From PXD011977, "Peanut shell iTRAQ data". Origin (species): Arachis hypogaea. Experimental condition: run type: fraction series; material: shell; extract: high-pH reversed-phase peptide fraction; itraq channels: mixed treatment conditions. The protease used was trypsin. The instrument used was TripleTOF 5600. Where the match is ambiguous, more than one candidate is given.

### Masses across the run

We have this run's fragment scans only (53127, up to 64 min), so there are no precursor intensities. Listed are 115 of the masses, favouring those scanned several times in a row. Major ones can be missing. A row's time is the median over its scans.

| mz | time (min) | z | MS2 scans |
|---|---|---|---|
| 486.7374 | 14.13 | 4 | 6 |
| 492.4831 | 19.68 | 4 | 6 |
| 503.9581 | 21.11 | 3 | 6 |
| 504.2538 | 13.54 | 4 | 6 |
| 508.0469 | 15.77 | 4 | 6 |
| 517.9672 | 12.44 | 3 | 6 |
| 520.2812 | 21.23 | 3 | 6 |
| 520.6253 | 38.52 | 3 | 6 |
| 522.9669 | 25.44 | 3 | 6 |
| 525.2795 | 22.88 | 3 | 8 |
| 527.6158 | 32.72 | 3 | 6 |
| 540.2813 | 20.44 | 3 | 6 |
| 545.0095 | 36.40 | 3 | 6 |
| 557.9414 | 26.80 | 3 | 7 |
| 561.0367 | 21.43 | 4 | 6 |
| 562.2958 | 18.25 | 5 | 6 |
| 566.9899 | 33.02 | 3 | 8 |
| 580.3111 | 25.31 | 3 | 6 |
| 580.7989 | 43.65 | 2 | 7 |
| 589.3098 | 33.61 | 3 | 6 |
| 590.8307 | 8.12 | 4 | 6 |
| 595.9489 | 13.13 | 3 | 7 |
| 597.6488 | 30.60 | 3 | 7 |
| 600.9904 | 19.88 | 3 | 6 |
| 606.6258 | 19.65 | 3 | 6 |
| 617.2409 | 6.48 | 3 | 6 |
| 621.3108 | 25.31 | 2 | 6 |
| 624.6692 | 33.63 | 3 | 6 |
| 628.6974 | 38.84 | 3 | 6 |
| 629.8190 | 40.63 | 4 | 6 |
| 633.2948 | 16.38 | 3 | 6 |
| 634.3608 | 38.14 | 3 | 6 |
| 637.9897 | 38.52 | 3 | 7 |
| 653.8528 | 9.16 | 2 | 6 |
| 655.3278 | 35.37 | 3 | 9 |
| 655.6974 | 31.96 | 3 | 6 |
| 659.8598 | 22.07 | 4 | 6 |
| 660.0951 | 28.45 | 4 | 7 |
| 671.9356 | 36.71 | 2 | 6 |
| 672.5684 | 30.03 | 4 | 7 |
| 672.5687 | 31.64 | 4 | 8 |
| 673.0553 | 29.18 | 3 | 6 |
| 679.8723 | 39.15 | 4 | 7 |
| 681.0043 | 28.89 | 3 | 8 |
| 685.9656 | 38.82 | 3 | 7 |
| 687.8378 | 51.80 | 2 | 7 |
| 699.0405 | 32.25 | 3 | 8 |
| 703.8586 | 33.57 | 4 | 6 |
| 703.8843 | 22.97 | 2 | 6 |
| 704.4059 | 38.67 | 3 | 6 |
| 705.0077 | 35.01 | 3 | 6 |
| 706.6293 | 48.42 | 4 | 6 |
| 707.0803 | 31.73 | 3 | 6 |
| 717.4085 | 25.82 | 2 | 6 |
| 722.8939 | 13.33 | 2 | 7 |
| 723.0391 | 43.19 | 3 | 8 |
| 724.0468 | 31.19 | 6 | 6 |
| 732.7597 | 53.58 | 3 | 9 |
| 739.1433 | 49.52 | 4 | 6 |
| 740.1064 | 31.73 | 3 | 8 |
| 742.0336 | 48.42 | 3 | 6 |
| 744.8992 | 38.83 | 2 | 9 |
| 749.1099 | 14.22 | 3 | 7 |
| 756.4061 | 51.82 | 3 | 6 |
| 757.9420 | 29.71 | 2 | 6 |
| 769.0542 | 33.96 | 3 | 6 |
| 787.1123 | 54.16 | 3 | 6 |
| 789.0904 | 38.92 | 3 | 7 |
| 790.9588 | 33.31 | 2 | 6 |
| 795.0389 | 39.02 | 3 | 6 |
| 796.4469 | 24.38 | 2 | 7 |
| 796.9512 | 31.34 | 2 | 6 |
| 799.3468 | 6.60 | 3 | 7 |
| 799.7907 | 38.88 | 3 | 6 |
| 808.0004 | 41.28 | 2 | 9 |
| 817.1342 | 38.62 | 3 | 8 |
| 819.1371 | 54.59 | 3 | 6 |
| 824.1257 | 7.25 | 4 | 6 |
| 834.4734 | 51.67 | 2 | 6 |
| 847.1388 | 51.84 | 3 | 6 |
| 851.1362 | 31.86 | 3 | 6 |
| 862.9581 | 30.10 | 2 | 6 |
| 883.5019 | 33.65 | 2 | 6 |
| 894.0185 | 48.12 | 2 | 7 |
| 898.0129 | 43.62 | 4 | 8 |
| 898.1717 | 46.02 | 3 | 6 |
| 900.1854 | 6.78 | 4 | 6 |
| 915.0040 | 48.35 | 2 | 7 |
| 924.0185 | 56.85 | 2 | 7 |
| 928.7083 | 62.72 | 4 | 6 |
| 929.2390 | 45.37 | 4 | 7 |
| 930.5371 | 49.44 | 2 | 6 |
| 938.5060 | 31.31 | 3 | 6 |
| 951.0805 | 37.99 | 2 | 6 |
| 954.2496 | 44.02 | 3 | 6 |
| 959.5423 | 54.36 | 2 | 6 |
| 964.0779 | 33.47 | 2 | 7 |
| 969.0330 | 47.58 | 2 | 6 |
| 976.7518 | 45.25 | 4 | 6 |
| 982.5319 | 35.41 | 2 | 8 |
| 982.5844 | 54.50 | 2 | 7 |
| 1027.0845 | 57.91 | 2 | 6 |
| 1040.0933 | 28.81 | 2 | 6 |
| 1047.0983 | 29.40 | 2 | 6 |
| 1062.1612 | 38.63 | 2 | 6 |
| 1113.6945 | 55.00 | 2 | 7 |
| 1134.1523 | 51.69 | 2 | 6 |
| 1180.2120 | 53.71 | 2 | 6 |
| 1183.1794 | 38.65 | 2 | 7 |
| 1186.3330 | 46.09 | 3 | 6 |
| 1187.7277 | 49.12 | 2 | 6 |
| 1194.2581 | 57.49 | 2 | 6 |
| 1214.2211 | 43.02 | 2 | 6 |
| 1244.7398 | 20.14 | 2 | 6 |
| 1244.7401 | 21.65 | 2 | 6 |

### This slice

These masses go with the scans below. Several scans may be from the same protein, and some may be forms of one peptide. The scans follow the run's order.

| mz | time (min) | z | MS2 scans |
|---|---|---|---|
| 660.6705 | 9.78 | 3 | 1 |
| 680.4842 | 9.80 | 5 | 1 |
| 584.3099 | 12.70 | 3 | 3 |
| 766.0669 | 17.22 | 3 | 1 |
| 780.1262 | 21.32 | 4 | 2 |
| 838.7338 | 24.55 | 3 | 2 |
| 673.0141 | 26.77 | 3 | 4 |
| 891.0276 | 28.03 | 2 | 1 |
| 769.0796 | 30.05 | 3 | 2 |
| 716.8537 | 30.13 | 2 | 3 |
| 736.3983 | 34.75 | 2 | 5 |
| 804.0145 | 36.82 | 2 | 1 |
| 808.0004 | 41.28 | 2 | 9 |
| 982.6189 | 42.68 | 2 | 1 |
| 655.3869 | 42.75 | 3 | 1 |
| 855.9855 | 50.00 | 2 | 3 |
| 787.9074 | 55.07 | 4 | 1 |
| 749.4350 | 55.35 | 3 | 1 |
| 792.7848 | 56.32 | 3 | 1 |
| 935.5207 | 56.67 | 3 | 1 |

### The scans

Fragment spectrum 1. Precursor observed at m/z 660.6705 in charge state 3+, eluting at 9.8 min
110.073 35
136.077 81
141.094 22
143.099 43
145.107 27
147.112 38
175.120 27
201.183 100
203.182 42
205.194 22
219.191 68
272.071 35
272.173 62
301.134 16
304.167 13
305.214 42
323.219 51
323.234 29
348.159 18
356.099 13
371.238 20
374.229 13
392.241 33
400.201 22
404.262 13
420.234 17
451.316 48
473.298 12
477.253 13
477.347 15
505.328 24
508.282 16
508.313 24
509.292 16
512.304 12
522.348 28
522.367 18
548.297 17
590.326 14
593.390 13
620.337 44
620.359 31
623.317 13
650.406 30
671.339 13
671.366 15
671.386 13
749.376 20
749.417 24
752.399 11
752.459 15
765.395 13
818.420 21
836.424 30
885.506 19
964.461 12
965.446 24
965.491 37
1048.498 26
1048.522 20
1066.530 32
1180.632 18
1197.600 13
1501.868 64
Identified fragments: 451.316 -> y1, 522.348 -> y2, 593.390 -> y3, 650.406 -> y4, 508.282 -> y7 2+, 392.241 -> b1, 505.328 -> b2, 620.359 -> b3, 836.424 -> b5, 965.491 -> b6, 1066.530 -> b7, 818.420 -> b5-H2O, 1048.522 -> b7-H2O, 136.077 -> Imm-Y, 305.214 -> tag ion
Possible identities:
1. (+304.21)-SIDESETYTGAAK(+304.21) (very strong, 99%)

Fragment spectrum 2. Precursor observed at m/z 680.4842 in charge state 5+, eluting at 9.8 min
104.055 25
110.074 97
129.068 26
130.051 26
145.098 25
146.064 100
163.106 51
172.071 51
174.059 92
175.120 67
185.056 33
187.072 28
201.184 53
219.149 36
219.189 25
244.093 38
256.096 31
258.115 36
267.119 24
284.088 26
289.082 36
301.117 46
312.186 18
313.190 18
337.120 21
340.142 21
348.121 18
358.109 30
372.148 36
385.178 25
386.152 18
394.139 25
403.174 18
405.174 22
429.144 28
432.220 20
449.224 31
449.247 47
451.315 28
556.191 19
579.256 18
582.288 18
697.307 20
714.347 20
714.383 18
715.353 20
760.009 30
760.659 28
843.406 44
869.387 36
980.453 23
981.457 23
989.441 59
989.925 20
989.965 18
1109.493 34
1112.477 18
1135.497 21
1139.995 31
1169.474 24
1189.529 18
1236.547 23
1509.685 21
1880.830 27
Identified fragments: 175.120 -> y1, 714.347 -> y5, 843.406 -> y6, 980.453 -> y7, 1109.493 -> y8, 1509.685 -> y11, 1880.830 -> y14, 989.441 -> y15 2+, 760.009 -> y19 3+, 174.059 -> b1, 289.082 -> b2, 358.109 -> b3-H2O, 429.144 -> b4-H2O, 146.064 -> a1, 348.121 -> a3, 172.071 -> GGG internal, 244.093 -> GGE internal, 301.117 -> GNE internal, 104.055 -> Imm-M, 110.074 -> Imm-H, 981.457 -> y7 isotope
Possible identities:
1. (+42.01)-MDSAGNEQFVGGGEPFSHREDEHEHQHHR (strong, 90%)

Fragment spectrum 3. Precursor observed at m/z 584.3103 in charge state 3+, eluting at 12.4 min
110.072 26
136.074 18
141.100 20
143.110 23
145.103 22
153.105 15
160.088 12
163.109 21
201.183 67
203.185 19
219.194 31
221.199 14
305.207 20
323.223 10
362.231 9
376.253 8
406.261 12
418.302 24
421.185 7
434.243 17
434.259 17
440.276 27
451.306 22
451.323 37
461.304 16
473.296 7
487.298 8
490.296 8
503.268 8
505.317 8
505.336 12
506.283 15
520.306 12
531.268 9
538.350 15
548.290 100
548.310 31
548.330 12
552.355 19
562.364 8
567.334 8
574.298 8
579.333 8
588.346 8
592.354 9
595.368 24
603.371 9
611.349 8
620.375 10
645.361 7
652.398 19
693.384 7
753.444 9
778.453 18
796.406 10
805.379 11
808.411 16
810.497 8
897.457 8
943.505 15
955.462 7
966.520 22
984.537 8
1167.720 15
Identified fragments: no assignments
Possible identities: no peptide assigned

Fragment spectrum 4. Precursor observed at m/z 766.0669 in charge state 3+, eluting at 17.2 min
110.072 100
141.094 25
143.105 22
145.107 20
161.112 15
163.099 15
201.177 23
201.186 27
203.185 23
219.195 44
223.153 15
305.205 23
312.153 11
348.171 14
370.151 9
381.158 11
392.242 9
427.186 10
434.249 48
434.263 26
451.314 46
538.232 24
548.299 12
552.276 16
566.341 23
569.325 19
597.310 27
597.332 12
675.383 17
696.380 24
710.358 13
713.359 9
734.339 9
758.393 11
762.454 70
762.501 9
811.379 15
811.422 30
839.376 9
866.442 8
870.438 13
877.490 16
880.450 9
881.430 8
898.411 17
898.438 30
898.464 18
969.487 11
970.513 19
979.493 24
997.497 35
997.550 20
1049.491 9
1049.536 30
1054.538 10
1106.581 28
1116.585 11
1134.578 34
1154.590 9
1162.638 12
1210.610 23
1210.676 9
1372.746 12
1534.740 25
Identified fragments: 451.314 -> y1, 566.341 -> y2, 762.454 -> y4, 877.490 -> y5, 1049.536 -> y7, 1162.638 -> y8, 434.249 -> b1, 597.310 -> b2, 696.380 -> b3, 811.422 -> b4, 898.438 -> b5, 997.497 -> b6, 1134.578 -> b7, 710.358 -> b10 2+, 1534.740 -> b11, 880.450 -> b5-H2O, 881.430 -> b5-NH3, 979.493 -> b6-H2O, 1116.585 -> b7-H2O, 569.325 -> a2, 312.153 -> DPV internal, 110.072 -> Imm-H
Possible identities:
1. (+304.21)-EYVN(+0.98)SVHIGDDPVDK(+304.21) (very strong, 99%)

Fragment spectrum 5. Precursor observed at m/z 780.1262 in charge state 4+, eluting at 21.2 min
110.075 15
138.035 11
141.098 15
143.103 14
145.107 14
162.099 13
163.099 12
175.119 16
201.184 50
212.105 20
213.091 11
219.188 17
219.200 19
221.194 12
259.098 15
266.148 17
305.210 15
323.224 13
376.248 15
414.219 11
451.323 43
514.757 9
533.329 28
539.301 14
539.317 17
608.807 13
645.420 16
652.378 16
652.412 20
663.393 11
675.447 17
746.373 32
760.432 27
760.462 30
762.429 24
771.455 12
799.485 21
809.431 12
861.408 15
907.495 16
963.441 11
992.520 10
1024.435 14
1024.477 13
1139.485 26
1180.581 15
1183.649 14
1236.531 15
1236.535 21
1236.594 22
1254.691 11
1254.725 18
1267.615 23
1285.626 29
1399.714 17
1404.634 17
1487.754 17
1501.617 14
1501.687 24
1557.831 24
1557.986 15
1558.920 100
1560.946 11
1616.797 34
Identified fragments: 175.119 -> y1, 746.373 -> y6, 861.408 -> y7, 1024.477 -> y8, 1139.485 -> y9, 1236.535 -> y10, 1404.634 -> y12, 1501.687 -> y13, 533.329 -> b2, 762.429 -> b4, 608.807 -> b8 2+, 1487.754 -> b11, 1616.797 -> b12, 1285.626 -> b9-H2O, 1399.714 -> b10-NH3, 266.148 -> PPA internal
Possible identities:
1. (+304.21)-IDTQHESTSLAEPPAPDYDLEEEAR (very strong, 99%)

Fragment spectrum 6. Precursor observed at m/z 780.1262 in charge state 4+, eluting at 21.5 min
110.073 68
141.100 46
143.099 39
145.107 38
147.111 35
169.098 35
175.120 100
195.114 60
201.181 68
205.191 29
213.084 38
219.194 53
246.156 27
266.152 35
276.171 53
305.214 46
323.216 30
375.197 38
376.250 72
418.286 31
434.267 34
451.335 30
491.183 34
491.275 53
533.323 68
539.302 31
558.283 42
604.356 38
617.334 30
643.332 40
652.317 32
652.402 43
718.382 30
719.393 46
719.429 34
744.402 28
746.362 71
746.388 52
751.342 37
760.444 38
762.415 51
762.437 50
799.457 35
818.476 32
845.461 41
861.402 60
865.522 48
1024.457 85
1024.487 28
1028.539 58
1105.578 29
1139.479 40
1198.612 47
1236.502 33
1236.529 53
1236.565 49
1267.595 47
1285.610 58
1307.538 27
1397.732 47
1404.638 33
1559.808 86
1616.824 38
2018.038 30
Same precursor as scan 5 and at about the same time. The peaks in common include that scan's b12, y1, y6, y7, y8, y9, y10 and y12.
Identified fragments: 175.120 -> y1, 246.156 -> y2, 375.197 -> y3, 746.362 -> y6, 861.402 -> y7, 1024.457 -> y8, 1139.479 -> y9, 1236.529 -> y10, 1404.638 -> y12, 751.342 -> y13 2+, 533.323 -> b2, 762.437 -> b4, 1028.539 -> b6, 558.283 -> b7 2+, 652.317 -> b9 2+, 1616.824 -> b12, 1198.612 -> b8-H2O, 1285.610 -> b9-H2O, 643.332 -> b9-H2O 2+, 110.073 -> Imm-H, 305.214 -> tag ion
Possible identities:
1. (+304.21)-IDTQHESTSLAEPPAPDYDLEEEAR (very strong, 99%)

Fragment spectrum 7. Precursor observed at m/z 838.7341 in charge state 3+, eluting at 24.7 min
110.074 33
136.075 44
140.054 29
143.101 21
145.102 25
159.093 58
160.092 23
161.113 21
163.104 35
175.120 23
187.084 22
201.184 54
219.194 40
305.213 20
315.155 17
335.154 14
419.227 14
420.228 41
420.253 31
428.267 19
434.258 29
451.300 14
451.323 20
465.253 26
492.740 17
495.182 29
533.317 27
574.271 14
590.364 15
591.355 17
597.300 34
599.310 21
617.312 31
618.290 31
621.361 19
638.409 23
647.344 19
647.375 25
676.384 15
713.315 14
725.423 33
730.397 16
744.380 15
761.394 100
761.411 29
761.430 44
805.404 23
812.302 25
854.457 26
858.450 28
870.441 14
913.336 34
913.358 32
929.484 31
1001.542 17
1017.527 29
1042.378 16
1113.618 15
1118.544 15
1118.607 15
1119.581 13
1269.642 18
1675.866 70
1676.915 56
Identified fragments: 175.120 -> y1, 335.154 -> y2, 495.182 -> y3, 812.302 -> y6, 913.358 -> y7, 533.317 -> b2, 647.375 -> b3, 761.411 -> b4, 858.450 -> b5, 929.484 -> b6, 1113.618 -> b8, 744.380 -> b4-NH3, 159.093 -> Imm-W, 305.213 -> tag ion
Possible identities:
1. (+304.21)-DLNNPAALSSWQTTTDC(+57.02)C(+57.02)R (very strong, 99%)

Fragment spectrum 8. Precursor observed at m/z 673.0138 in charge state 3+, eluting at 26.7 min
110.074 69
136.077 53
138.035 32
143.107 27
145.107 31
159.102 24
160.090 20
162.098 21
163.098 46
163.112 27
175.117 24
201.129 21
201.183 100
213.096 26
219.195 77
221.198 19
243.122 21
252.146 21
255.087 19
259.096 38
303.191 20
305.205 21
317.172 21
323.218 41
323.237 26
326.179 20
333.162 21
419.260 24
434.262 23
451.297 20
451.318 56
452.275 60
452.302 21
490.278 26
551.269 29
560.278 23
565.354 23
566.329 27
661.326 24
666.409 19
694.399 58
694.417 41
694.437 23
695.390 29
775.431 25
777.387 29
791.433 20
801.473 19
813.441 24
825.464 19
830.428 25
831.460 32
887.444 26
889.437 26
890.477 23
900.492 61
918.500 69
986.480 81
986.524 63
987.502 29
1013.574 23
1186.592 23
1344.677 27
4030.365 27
Identified fragments: 175.117 -> y1, 560.278 -> y4, 661.326 -> y5, 889.437 -> y7, 986.480 -> y8, 1186.592 -> y10, 452.275 -> b1, 565.354 -> b2, 694.399 -> b3, 831.460 -> b4, 918.500 -> b5, 813.441 -> b4-H2O, 900.492 -> b5-H2O, 1013.574 -> b6-H2O, 666.409 -> a3, 110.074 -> Imm-H
Possible identities:
1. (+304.21)-FIEHSLPDLTQEQR (very strong, 99%)

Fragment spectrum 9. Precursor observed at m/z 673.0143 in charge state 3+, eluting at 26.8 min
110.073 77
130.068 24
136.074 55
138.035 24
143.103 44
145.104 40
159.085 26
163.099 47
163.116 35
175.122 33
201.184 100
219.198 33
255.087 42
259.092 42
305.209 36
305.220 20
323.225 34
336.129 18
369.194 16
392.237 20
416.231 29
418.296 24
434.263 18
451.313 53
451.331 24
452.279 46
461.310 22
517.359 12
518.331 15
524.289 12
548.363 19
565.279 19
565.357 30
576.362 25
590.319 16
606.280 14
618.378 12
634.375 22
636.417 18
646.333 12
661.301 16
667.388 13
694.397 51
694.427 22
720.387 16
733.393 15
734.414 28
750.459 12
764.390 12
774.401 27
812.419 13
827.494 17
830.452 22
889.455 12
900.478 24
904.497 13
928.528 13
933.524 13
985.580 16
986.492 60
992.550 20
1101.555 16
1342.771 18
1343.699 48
The same precursor as scan 8 and at about the same time. The peaks in common include scan 8's b1, b2, b3, y1, y7 and y8.
Identified fragments: 175.122 -> y1, 774.401 -> y6, 889.455 -> y7, 986.492 -> y8, 452.279 -> b1, 565.357 -> b2, 694.397 -> b3, 416.231 -> b4 2+, 900.478 -> b5-H2O, 720.387 -> b10-H2O 2+, 110.073 -> Imm-H, 305.209 -> tag ion
Possible identities:
1. (+304.21)-FIEHSLPDLTQEQR (very strong, 99%)

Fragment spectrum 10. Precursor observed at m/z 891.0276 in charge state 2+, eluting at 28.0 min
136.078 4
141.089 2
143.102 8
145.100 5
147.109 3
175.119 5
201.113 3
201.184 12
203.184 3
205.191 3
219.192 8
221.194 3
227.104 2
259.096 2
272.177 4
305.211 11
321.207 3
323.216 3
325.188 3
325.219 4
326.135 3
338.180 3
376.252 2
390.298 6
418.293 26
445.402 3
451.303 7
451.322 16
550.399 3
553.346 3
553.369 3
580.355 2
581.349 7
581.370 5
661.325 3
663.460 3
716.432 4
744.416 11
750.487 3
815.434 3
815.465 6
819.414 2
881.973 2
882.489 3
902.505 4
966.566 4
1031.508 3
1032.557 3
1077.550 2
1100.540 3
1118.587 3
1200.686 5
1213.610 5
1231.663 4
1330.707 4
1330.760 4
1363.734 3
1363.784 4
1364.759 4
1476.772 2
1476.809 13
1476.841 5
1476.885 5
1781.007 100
Identified fragments: 451.322 -> y1, 550.399 -> y2, 663.460 -> y3, 966.566 -> y6, 1200.686 -> y8, 1363.734 -> y9, 418.293 -> b1, 581.370 -> b2, 744.416 -> b3, 815.465 -> b4, 902.505 -> b5, 1118.587 -> b7, 1231.663 -> b8, 1330.707 -> b9, 1100.540 -> b7-H2O, 390.298 -> a1, 553.369 -> a2, 716.432 -> a3, 882.489 -> precursor-NH3 2+, 136.078 -> Imm-Y
Possible identities:
1. (+304.21)-IYYASESLVK(+304.21) (very strong, 99%)

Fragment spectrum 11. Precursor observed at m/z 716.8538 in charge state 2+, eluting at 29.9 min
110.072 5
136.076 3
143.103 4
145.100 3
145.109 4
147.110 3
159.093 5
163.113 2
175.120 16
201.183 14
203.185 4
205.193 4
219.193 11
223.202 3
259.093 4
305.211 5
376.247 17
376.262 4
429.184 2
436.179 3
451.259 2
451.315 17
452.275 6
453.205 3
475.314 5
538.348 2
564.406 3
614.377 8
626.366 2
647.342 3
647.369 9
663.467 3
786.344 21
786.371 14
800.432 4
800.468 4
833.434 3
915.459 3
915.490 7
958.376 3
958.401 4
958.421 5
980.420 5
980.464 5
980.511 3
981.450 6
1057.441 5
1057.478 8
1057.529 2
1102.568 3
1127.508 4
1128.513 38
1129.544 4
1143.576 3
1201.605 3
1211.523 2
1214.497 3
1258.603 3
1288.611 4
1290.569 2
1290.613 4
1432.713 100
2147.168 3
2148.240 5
Identified fragments: 175.120 -> y1, 453.205 -> y3, 786.344 -> y5, 958.401 -> y7, 1057.478 -> y8, 376.247 -> b1, 475.314 -> b2, 647.369 -> b4, 833.434 -> b5, 980.511 -> b6, 1143.576 -> b7, 1258.603 -> b8, 436.179 -> y3-NH3, 1432.713 -> precursor, 136.076 -> Imm-Y, 159.093 -> Imm-W, 305.211 -> tag ion
Possible identities:
1. (+304.21)-AVGDWFYDR (very strong, 99%)

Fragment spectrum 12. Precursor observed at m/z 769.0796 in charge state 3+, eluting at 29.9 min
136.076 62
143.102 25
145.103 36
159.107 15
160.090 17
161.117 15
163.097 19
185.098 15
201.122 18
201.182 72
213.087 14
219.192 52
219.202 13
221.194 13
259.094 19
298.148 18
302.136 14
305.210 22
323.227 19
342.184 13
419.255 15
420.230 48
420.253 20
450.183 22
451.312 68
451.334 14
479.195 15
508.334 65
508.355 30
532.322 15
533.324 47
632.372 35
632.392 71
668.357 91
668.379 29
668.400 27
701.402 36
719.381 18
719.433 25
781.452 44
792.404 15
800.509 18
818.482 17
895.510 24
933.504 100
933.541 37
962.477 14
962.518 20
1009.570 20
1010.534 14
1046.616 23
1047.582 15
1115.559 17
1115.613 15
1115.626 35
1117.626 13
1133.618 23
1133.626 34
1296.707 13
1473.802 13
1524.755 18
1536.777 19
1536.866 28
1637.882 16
Identified fragments: 451.312 -> y1, 508.334 -> y2, 668.379 -> y3, 781.452 -> y4, 895.510 -> y5, 533.324 -> b2, 632.392 -> b3, 719.433 -> b4, 818.482 -> b5, 933.504 -> b6, 1046.616 -> b7, 1133.626 -> b8, 1296.707 -> b9, 1524.755 -> b11, 1637.882 -> b12, 701.402 -> b4-H2O, 1115.626 -> b8-H2O, 201.122 -> LS internal, 302.136 -> SVD internal, 136.076 -> Imm-Y, 305.210 -> tag ion
Possible identities:
1. (+304.21)-DLVSVDLSYNNLC(+57.02)GK(+304.21) (very strong, 99%)

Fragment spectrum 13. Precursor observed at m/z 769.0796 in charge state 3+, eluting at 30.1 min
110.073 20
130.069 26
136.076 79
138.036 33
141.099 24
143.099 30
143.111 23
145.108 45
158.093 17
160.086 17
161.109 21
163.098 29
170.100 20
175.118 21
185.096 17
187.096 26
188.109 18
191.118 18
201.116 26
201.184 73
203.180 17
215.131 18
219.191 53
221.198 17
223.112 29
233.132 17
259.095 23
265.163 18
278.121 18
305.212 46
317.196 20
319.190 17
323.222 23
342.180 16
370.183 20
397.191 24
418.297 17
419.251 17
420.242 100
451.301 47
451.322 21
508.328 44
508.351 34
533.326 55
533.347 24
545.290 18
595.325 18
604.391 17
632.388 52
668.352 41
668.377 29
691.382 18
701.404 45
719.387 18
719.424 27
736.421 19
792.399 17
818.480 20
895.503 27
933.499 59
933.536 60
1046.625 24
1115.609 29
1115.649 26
Same precursor as scan 12 and at about the same time. The peaks in common include scan 12's b2, b3, b4, b5, b7, y1, y3 and y5.
Identified fragments: 451.322 -> y1, 508.351 -> y2, 668.377 -> y3, 895.503 -> y5, 420.242 -> b1, 533.326 -> b2, 632.388 -> b3, 719.424 -> b4, 818.480 -> b5, 933.536 -> b6, 1046.625 -> b7, 701.404 -> b4-H2O, 1115.609 -> b8-H2O, 604.391 -> a3, 342.180 -> NNL internal, 136.076 -> Imm-Y, 305.212 -> tag ion
Possible identities:
1. (+304.21)-DLVSVDLSYNNLC(+57.02)GK(+304.21) (very strong, 99%)

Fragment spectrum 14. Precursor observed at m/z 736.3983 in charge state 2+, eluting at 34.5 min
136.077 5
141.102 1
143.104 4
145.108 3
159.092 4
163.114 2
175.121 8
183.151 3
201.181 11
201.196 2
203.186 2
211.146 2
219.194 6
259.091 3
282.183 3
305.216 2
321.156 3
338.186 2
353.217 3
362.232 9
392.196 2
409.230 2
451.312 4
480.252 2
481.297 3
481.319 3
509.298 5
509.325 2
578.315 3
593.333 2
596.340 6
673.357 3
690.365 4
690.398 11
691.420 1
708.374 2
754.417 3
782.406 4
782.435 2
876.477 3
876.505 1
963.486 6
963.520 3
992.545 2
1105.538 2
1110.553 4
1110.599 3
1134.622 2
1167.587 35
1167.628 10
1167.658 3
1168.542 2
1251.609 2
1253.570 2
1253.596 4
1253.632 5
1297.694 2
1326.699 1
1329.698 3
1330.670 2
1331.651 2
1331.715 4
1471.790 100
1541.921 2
Identified fragments: 175.121 -> y1, 338.186 -> y2, 480.252 -> y4, 593.333 -> y5, 690.398 -> y6, 876.477 -> y7, 963.520 -> y8, 1110.553 -> y9, 362.232 -> b1, 509.298 -> b2, 596.340 -> b3, 782.406 -> b4, 992.545 -> b6, 1134.622 -> b8, 1297.694 -> b9, 321.156 -> y2-NH3, 392.196 -> y3-NH3, 673.357 -> y6-NH3, 578.315 -> b3-H2O, 754.417 -> a4, 1471.790 -> precursor, 282.183 -> PIA internal, 353.217 -> PIAA internal, 136.077 -> Imm-Y, 159.092 -> Imm-W
Possible identities:
1. (+304.21)-GFSWPIAAYR (very strong, 99%)

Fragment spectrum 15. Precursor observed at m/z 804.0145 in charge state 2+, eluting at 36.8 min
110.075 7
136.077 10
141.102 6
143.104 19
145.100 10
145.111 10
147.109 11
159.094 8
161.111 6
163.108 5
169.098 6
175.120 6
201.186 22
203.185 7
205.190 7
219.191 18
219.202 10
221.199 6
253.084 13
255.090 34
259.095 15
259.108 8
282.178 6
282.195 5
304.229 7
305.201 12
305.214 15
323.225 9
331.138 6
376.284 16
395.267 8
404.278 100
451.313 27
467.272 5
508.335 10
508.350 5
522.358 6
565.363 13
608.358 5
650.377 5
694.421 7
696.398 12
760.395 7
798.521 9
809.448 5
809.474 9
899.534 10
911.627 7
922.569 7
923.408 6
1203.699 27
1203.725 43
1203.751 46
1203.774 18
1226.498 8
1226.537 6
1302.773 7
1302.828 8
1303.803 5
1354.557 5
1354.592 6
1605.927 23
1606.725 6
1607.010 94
Identified fragments: 451.313 -> y1, 508.335 -> y2, 565.363 -> y3, 696.398 -> y4, 809.474 -> y5, 922.569 -> y6, 1203.751 -> y9, 404.278 -> b1, 798.521 -> b5, 911.627 -> b6, 376.284 -> a1, 1607.010 -> precursor, 282.178 -> PAL internal, 508.350 -> PALLI internal
Possible identities:
1. (+304.21)-VPALLIMGGK(+304.21) (very strong, 99%)

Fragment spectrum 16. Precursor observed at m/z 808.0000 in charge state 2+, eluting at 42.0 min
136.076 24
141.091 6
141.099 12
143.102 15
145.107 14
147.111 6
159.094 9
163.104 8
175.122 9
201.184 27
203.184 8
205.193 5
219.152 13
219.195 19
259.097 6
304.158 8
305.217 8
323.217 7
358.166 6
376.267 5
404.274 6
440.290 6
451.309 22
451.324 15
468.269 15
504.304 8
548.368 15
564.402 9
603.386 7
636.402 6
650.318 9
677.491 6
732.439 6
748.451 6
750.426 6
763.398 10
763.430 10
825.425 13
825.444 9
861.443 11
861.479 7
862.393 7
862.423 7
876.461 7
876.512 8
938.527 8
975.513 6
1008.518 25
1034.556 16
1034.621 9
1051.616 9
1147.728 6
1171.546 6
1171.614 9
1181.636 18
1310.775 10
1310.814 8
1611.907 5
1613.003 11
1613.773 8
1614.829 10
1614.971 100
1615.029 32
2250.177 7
Identified fragments: 451.324 -> y1, 564.402 -> y2, 677.491 -> y3, 1034.621 -> y6, 1147.728 -> y7, 468.269 -> b1, 825.425 -> b4, 938.527 -> b5, 1051.616 -> b6, 136.076 -> Imm-Y
Possible identities:
1. (+304.21)-YIEDILLK(+304.21) (very strong, 99%)

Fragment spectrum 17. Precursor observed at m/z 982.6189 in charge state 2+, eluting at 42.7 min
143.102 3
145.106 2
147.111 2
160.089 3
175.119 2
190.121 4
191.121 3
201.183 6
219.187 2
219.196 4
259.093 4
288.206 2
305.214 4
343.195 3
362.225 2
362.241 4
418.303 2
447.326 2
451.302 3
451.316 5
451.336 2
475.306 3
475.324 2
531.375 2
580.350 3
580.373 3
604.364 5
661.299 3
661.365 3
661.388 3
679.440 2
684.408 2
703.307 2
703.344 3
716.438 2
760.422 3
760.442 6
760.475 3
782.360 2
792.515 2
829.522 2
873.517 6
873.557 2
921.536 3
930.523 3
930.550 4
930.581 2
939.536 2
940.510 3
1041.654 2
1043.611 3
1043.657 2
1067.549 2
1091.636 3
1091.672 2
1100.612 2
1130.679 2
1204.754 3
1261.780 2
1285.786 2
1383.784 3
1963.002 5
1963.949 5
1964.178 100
Identified fragments: 451.316 -> y1, 580.350 -> y2, 679.440 -> y3, 792.515 -> y4, 1091.672 -> y7, 1204.754 -> y8, 362.241 -> b1, 475.324 -> b2, 604.364 -> b3, 661.388 -> b4, 760.442 -> b5, 873.557 -> b6, 930.550 -> b7, 1043.657 -> b8, 1285.786 -> b10, 447.326 -> a2, 305.214 -> tag ion
Possible identities:
1. (+304.21)-GLEGVLGIELVEK(+304.21) (very strong, 99%)

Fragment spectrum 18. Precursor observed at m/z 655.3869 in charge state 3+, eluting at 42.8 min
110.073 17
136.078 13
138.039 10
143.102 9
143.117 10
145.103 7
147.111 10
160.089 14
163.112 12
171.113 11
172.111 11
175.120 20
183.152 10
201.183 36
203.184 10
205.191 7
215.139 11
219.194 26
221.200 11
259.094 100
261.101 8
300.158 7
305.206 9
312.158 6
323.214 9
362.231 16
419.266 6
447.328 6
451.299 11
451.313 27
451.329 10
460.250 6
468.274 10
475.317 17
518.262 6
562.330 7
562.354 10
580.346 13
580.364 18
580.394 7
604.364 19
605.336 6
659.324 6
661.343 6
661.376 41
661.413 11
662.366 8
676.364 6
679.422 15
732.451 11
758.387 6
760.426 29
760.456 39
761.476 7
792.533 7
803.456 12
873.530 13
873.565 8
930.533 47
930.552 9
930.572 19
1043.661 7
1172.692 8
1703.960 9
Same neutral mass as scan 17, in a different charge state and at about the same time. Recurring here: that scan's b1, b2, b3, b4, b5, b7, y1 and y2.
Identified fragments: 451.313 -> y1, 580.364 -> y2, 679.422 -> y3, 362.231 -> b1, 475.317 -> b2, 604.364 -> b3, 661.376 -> b4, 760.456 -> b5, 873.530 -> b6, 930.552 -> b7, 1172.692 -> b9, 562.354 -> y2-H2O, 661.413 -> y3-H2O, 447.328 -> a2, 732.451 -> a5
Possible identities:
1. (+304.21)-GLEGVLGIELVEK(+304.21) (very strong, 99%)

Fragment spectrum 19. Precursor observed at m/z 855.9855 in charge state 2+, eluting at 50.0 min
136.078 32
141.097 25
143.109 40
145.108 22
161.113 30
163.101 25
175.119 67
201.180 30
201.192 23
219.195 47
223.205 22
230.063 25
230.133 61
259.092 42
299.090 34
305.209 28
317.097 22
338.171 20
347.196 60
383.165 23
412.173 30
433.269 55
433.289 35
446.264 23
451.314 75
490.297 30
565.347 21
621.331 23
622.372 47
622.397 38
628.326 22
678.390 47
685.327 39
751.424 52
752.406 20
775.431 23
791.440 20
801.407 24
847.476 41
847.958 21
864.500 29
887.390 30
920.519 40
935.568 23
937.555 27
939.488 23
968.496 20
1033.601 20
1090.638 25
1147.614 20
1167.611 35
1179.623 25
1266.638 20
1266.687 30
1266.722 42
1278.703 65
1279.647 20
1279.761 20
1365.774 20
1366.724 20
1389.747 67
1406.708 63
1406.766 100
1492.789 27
Identified fragments: 175.119 -> y1, 678.390 -> y5, 920.519 -> y7, 1033.601 -> y8, 1090.638 -> y9, 1278.703 -> y11, 433.269 -> b1, 490.297 -> b2, 621.331 -> b3, 791.440 -> b5, 1147.614 -> b8, 847.476 -> precursor-NH3 2+, 136.078 -> Imm-Y
Possible identities:
1. (+304.21)-QGMGLLENLLYR (very strong, 99%)

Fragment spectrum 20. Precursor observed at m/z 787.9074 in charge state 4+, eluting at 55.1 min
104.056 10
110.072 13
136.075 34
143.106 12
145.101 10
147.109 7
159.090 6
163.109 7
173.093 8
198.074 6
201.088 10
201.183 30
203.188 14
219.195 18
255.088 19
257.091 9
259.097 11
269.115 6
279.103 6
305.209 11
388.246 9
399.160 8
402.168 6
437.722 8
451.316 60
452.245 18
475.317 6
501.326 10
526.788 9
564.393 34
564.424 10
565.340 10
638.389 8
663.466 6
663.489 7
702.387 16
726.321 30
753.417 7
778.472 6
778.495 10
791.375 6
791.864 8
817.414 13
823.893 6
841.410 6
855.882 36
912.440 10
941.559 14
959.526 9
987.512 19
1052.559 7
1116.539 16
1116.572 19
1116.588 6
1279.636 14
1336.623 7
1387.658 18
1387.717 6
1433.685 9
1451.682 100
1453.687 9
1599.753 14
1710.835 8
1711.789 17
Identified fragments: 451.316 -> y1, 564.393 -> y2, 663.466 -> y3, 778.495 -> y4, 941.559 -> y5, 452.245 -> b1, 565.340 -> b2, 702.387 -> b3, 817.414 -> b4, 437.722 -> b5 2+, 987.512 -> b6, 1116.572 -> b7, 1279.636 -> b8, 1451.682 -> b10, 791.864 -> b11 2+, 855.882 -> b12 2+, 912.440 -> b13 2+, 638.389 -> b3-CH4SO, 753.417 -> b4-CH4SO, 1052.559 -> b7-CH4SO, 1433.685 -> b10-H2O, 959.526 -> a6, 173.093 -> AE-CO internal, 201.088 -> AE internal, 104.056 -> Imm-M, 110.072 -> Imm-H, 136.075 -> Imm-Y
Possible identities:
1. (+304.21)-M(+15.99)IHN(+0.98)GIEYGDMQLIAEAYDVLK(+304.21) (very strong, 99%)

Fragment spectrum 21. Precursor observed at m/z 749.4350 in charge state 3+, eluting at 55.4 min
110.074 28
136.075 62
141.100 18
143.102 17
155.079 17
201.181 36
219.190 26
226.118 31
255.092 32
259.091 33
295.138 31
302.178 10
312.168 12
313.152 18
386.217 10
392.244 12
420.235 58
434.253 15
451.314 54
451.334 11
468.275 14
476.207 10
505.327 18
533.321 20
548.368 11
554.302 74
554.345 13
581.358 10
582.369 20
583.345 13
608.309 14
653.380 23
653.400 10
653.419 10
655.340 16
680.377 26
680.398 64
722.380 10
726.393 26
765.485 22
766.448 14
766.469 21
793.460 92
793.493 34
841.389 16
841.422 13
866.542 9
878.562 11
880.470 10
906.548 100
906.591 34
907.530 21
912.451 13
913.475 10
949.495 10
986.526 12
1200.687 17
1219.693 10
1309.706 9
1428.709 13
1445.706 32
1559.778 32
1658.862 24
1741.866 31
Identified fragments: 451.314 -> y1, 582.369 -> y2, 653.400 -> y3, 766.469 -> y4, 420.235 -> b1, 533.321 -> b2, 680.398 -> b3, 793.460 -> b4, 906.548 -> b5, 1200.687 -> b9-H2O, 392.244 -> a1, 505.327 -> a2, 878.562 -> a5, 226.118 -> PGA internal, 476.207 -> PGASY internal, 136.075 -> Imm-Y
Possible identities:
1. (+304.21)-DIFLLPGASYVLAMK(+304.21) (very strong, 99%)

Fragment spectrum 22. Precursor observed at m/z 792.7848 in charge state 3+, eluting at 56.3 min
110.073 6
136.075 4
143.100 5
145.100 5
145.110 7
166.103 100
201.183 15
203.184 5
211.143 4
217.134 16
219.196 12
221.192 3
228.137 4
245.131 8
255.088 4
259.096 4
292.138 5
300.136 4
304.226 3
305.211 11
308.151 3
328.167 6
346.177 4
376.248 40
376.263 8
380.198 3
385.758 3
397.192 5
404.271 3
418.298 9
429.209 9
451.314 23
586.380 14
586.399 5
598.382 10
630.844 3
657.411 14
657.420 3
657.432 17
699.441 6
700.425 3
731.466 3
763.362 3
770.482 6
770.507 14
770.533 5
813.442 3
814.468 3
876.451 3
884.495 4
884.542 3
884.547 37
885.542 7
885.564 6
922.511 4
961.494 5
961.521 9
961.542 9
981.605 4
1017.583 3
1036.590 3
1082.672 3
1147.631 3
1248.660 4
Identified fragments: 451.314 -> y1, 598.382 -> y2, 699.441 -> y3, 814.468 -> y4, 961.521 -> y5, 1147.631 -> y7, 1248.660 -> y8, 376.248 -> b1, 586.380 -> b3, 657.420 -> b4, 770.507 -> b5, 884.547 -> b6, 981.605 -> b7, 328.167 -> PFT-H2O internal, 346.177 -> PFT internal, 305.211 -> tag ion, 885.542 -> b6 isotope
Possible identities:
1. (+304.21)-APIALNPFTSVFDTFK(+304.21) (very strong, 99%)

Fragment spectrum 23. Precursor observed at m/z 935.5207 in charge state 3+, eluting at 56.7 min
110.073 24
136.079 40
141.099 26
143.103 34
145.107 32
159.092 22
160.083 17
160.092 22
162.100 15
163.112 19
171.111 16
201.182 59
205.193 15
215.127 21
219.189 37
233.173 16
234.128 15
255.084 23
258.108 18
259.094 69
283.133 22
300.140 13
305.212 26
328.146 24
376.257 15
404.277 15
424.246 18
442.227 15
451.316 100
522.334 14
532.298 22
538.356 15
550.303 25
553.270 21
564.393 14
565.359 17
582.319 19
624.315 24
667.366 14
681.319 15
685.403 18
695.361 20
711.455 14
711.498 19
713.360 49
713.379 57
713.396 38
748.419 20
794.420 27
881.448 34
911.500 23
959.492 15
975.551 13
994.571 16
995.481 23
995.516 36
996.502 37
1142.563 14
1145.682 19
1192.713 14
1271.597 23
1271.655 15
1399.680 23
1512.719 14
Identified fragments: 451.316 -> y1, 564.393 -> y2, 1145.682 -> y7, 550.303 -> b3, 713.379 -> b4, 995.516 -> b7, 1142.563 -> b8, 1271.597 -> b9, 1399.680 -> b10, 532.298 -> b3-H2O, 695.361 -> b4-H2O, 305.212 -> tag ion
Possible identities:
1. (+304.21)-GTSYPANFEQLFIYSAFIK(+304.21) (very strong, 99%)

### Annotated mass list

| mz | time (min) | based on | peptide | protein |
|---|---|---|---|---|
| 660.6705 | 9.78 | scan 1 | (+304.21)-SIDESETYTGAAK(+304.21) | Uncharacterized protein (A0A445ECE1) |
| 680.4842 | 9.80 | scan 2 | (+42.01)-MDSAGNEQFVGGGEPFSHREDEHEHQHHR | a variant or close relative of RRM domain-containing protein (A0A444YZ31) |
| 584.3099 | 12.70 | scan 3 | not assigned | - |
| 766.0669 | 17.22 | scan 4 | (+304.21)-EYVN(+0.98)SVHIGDDPVDK(+304.21) | G3BP-like protein (A0A445CPT4) |
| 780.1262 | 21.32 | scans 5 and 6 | (+304.21)-IDTQHESTSLAEPPAPDYDLEEEAR | G3BP-like protein (A0A445CPT4) |
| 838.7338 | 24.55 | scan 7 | (+304.21)-DLNNPAALSSWQTTTDC(+57.02)C(+57.02)R | Leucine-rich repeat-containing N-terminal plant-type domain-containing protein (A0A444ZT36) |
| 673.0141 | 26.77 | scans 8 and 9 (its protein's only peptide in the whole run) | (+304.21)-FIEHSLPDLTQEQR | Nuclear nucleic acid-binding protein C1D (A0A444X611) (rests on one peptide) |
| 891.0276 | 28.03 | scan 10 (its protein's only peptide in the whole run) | (+304.21)-IYYASESLVK(+304.21) | 60S ribosome subunit biogenesis protein NIP7 homolog (A0A444WN65) (rests on one peptide) |
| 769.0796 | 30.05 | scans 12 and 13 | (+304.21)-DLVSVDLSYNNLC(+57.02)GK(+304.21) | Leucine-rich repeat-containing N-terminal plant-type domain-containing protein (A0A444ZT36) |
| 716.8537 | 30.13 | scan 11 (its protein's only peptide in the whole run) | (+304.21)-AVGDWFYDR | Pectin acetylesterase (A0A444WW60) (rests on one peptide) |
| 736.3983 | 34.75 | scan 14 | (+304.21)-GFSWPIAAYR | Photosystem I reaction center subunit III (A0A444ZDN0) |
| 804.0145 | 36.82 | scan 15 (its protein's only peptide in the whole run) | (+304.21)-VPALLIMGGK(+304.21) | AB hydrolase-1 domain-containing protein (A0A445DR99) (rests on one peptide) |
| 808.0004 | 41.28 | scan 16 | (+304.21)-YIEDILLK(+304.21) | 6-phosphogluconate dehydrogenase, decarboxylating (A0A445B2A8) |
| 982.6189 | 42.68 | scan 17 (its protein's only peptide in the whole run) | (+304.21)-GLEGVLGIELVEK(+304.21) | Glycosyltransferase (A0A444Z4G9) (rests on one peptide) |
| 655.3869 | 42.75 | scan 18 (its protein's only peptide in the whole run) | (+304.21)-GLEGVLGIELVEK(+304.21) | Glycosyltransferase (A0A444Z4G9) (rests on one peptide) |
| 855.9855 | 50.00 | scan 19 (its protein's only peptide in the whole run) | (+304.21)-QGMGLLENLLYR | Nuclear pore complex protein Nup85 (A0A444YUB1) (rests on one peptide) |
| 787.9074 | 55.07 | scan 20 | (+304.21)-M(+15.99)IHN(+0.98)GIEYGDMQLIAEAYDVLK(+304.21) | 6-phosphogluconate dehydrogenase, decarboxylating (A0A445B2A8) |
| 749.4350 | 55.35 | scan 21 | (+304.21)-DIFLLPGASYVLAMK(+304.21) | RRM domain-containing protein (A0A444YZ31) |
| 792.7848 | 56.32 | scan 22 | (+304.21)-APIALNPFTSVFDTFK(+304.21) | Lipocalin/cytosolic fatty-acid binding domain-containing protein (A0A445C3N6) |
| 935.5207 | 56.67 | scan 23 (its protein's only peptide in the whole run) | (+304.21)-GTSYPANFEQLFIYSAFIK(+304.21) | NmrA-like domain-containing protein (A0A445A8N6) (rests on one peptide) |

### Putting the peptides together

- Scans 2 and 21: 2 peptides of RRM domain-containing protein (Ahy_B05g074493, A0A444YZ31) or of its close relatives.
- Scans 4, 5 and 6: 2 peptides of G3BP-like protein (Ahy_A06g027802, A0A445CPT4). These scans cover residues 131-170 of its 465 residues.
- Scans 7, 12 and 13: 2 peptides of Leucine-rich repeat-containing N-terminal plant-type domain-containing protein (Ahy_B03g062142, A0A444ZT36). These scans cover residues 43-61 and 293-307 of its 341 residues.
- Scans 16 and 20: 2 peptides of 6-phosphogluconate dehydrogenase, decarboxylating (Ahy_A10g047332, A0A445B2A8). These scans cover residues 171-178 and 204-225 of its 501 residues.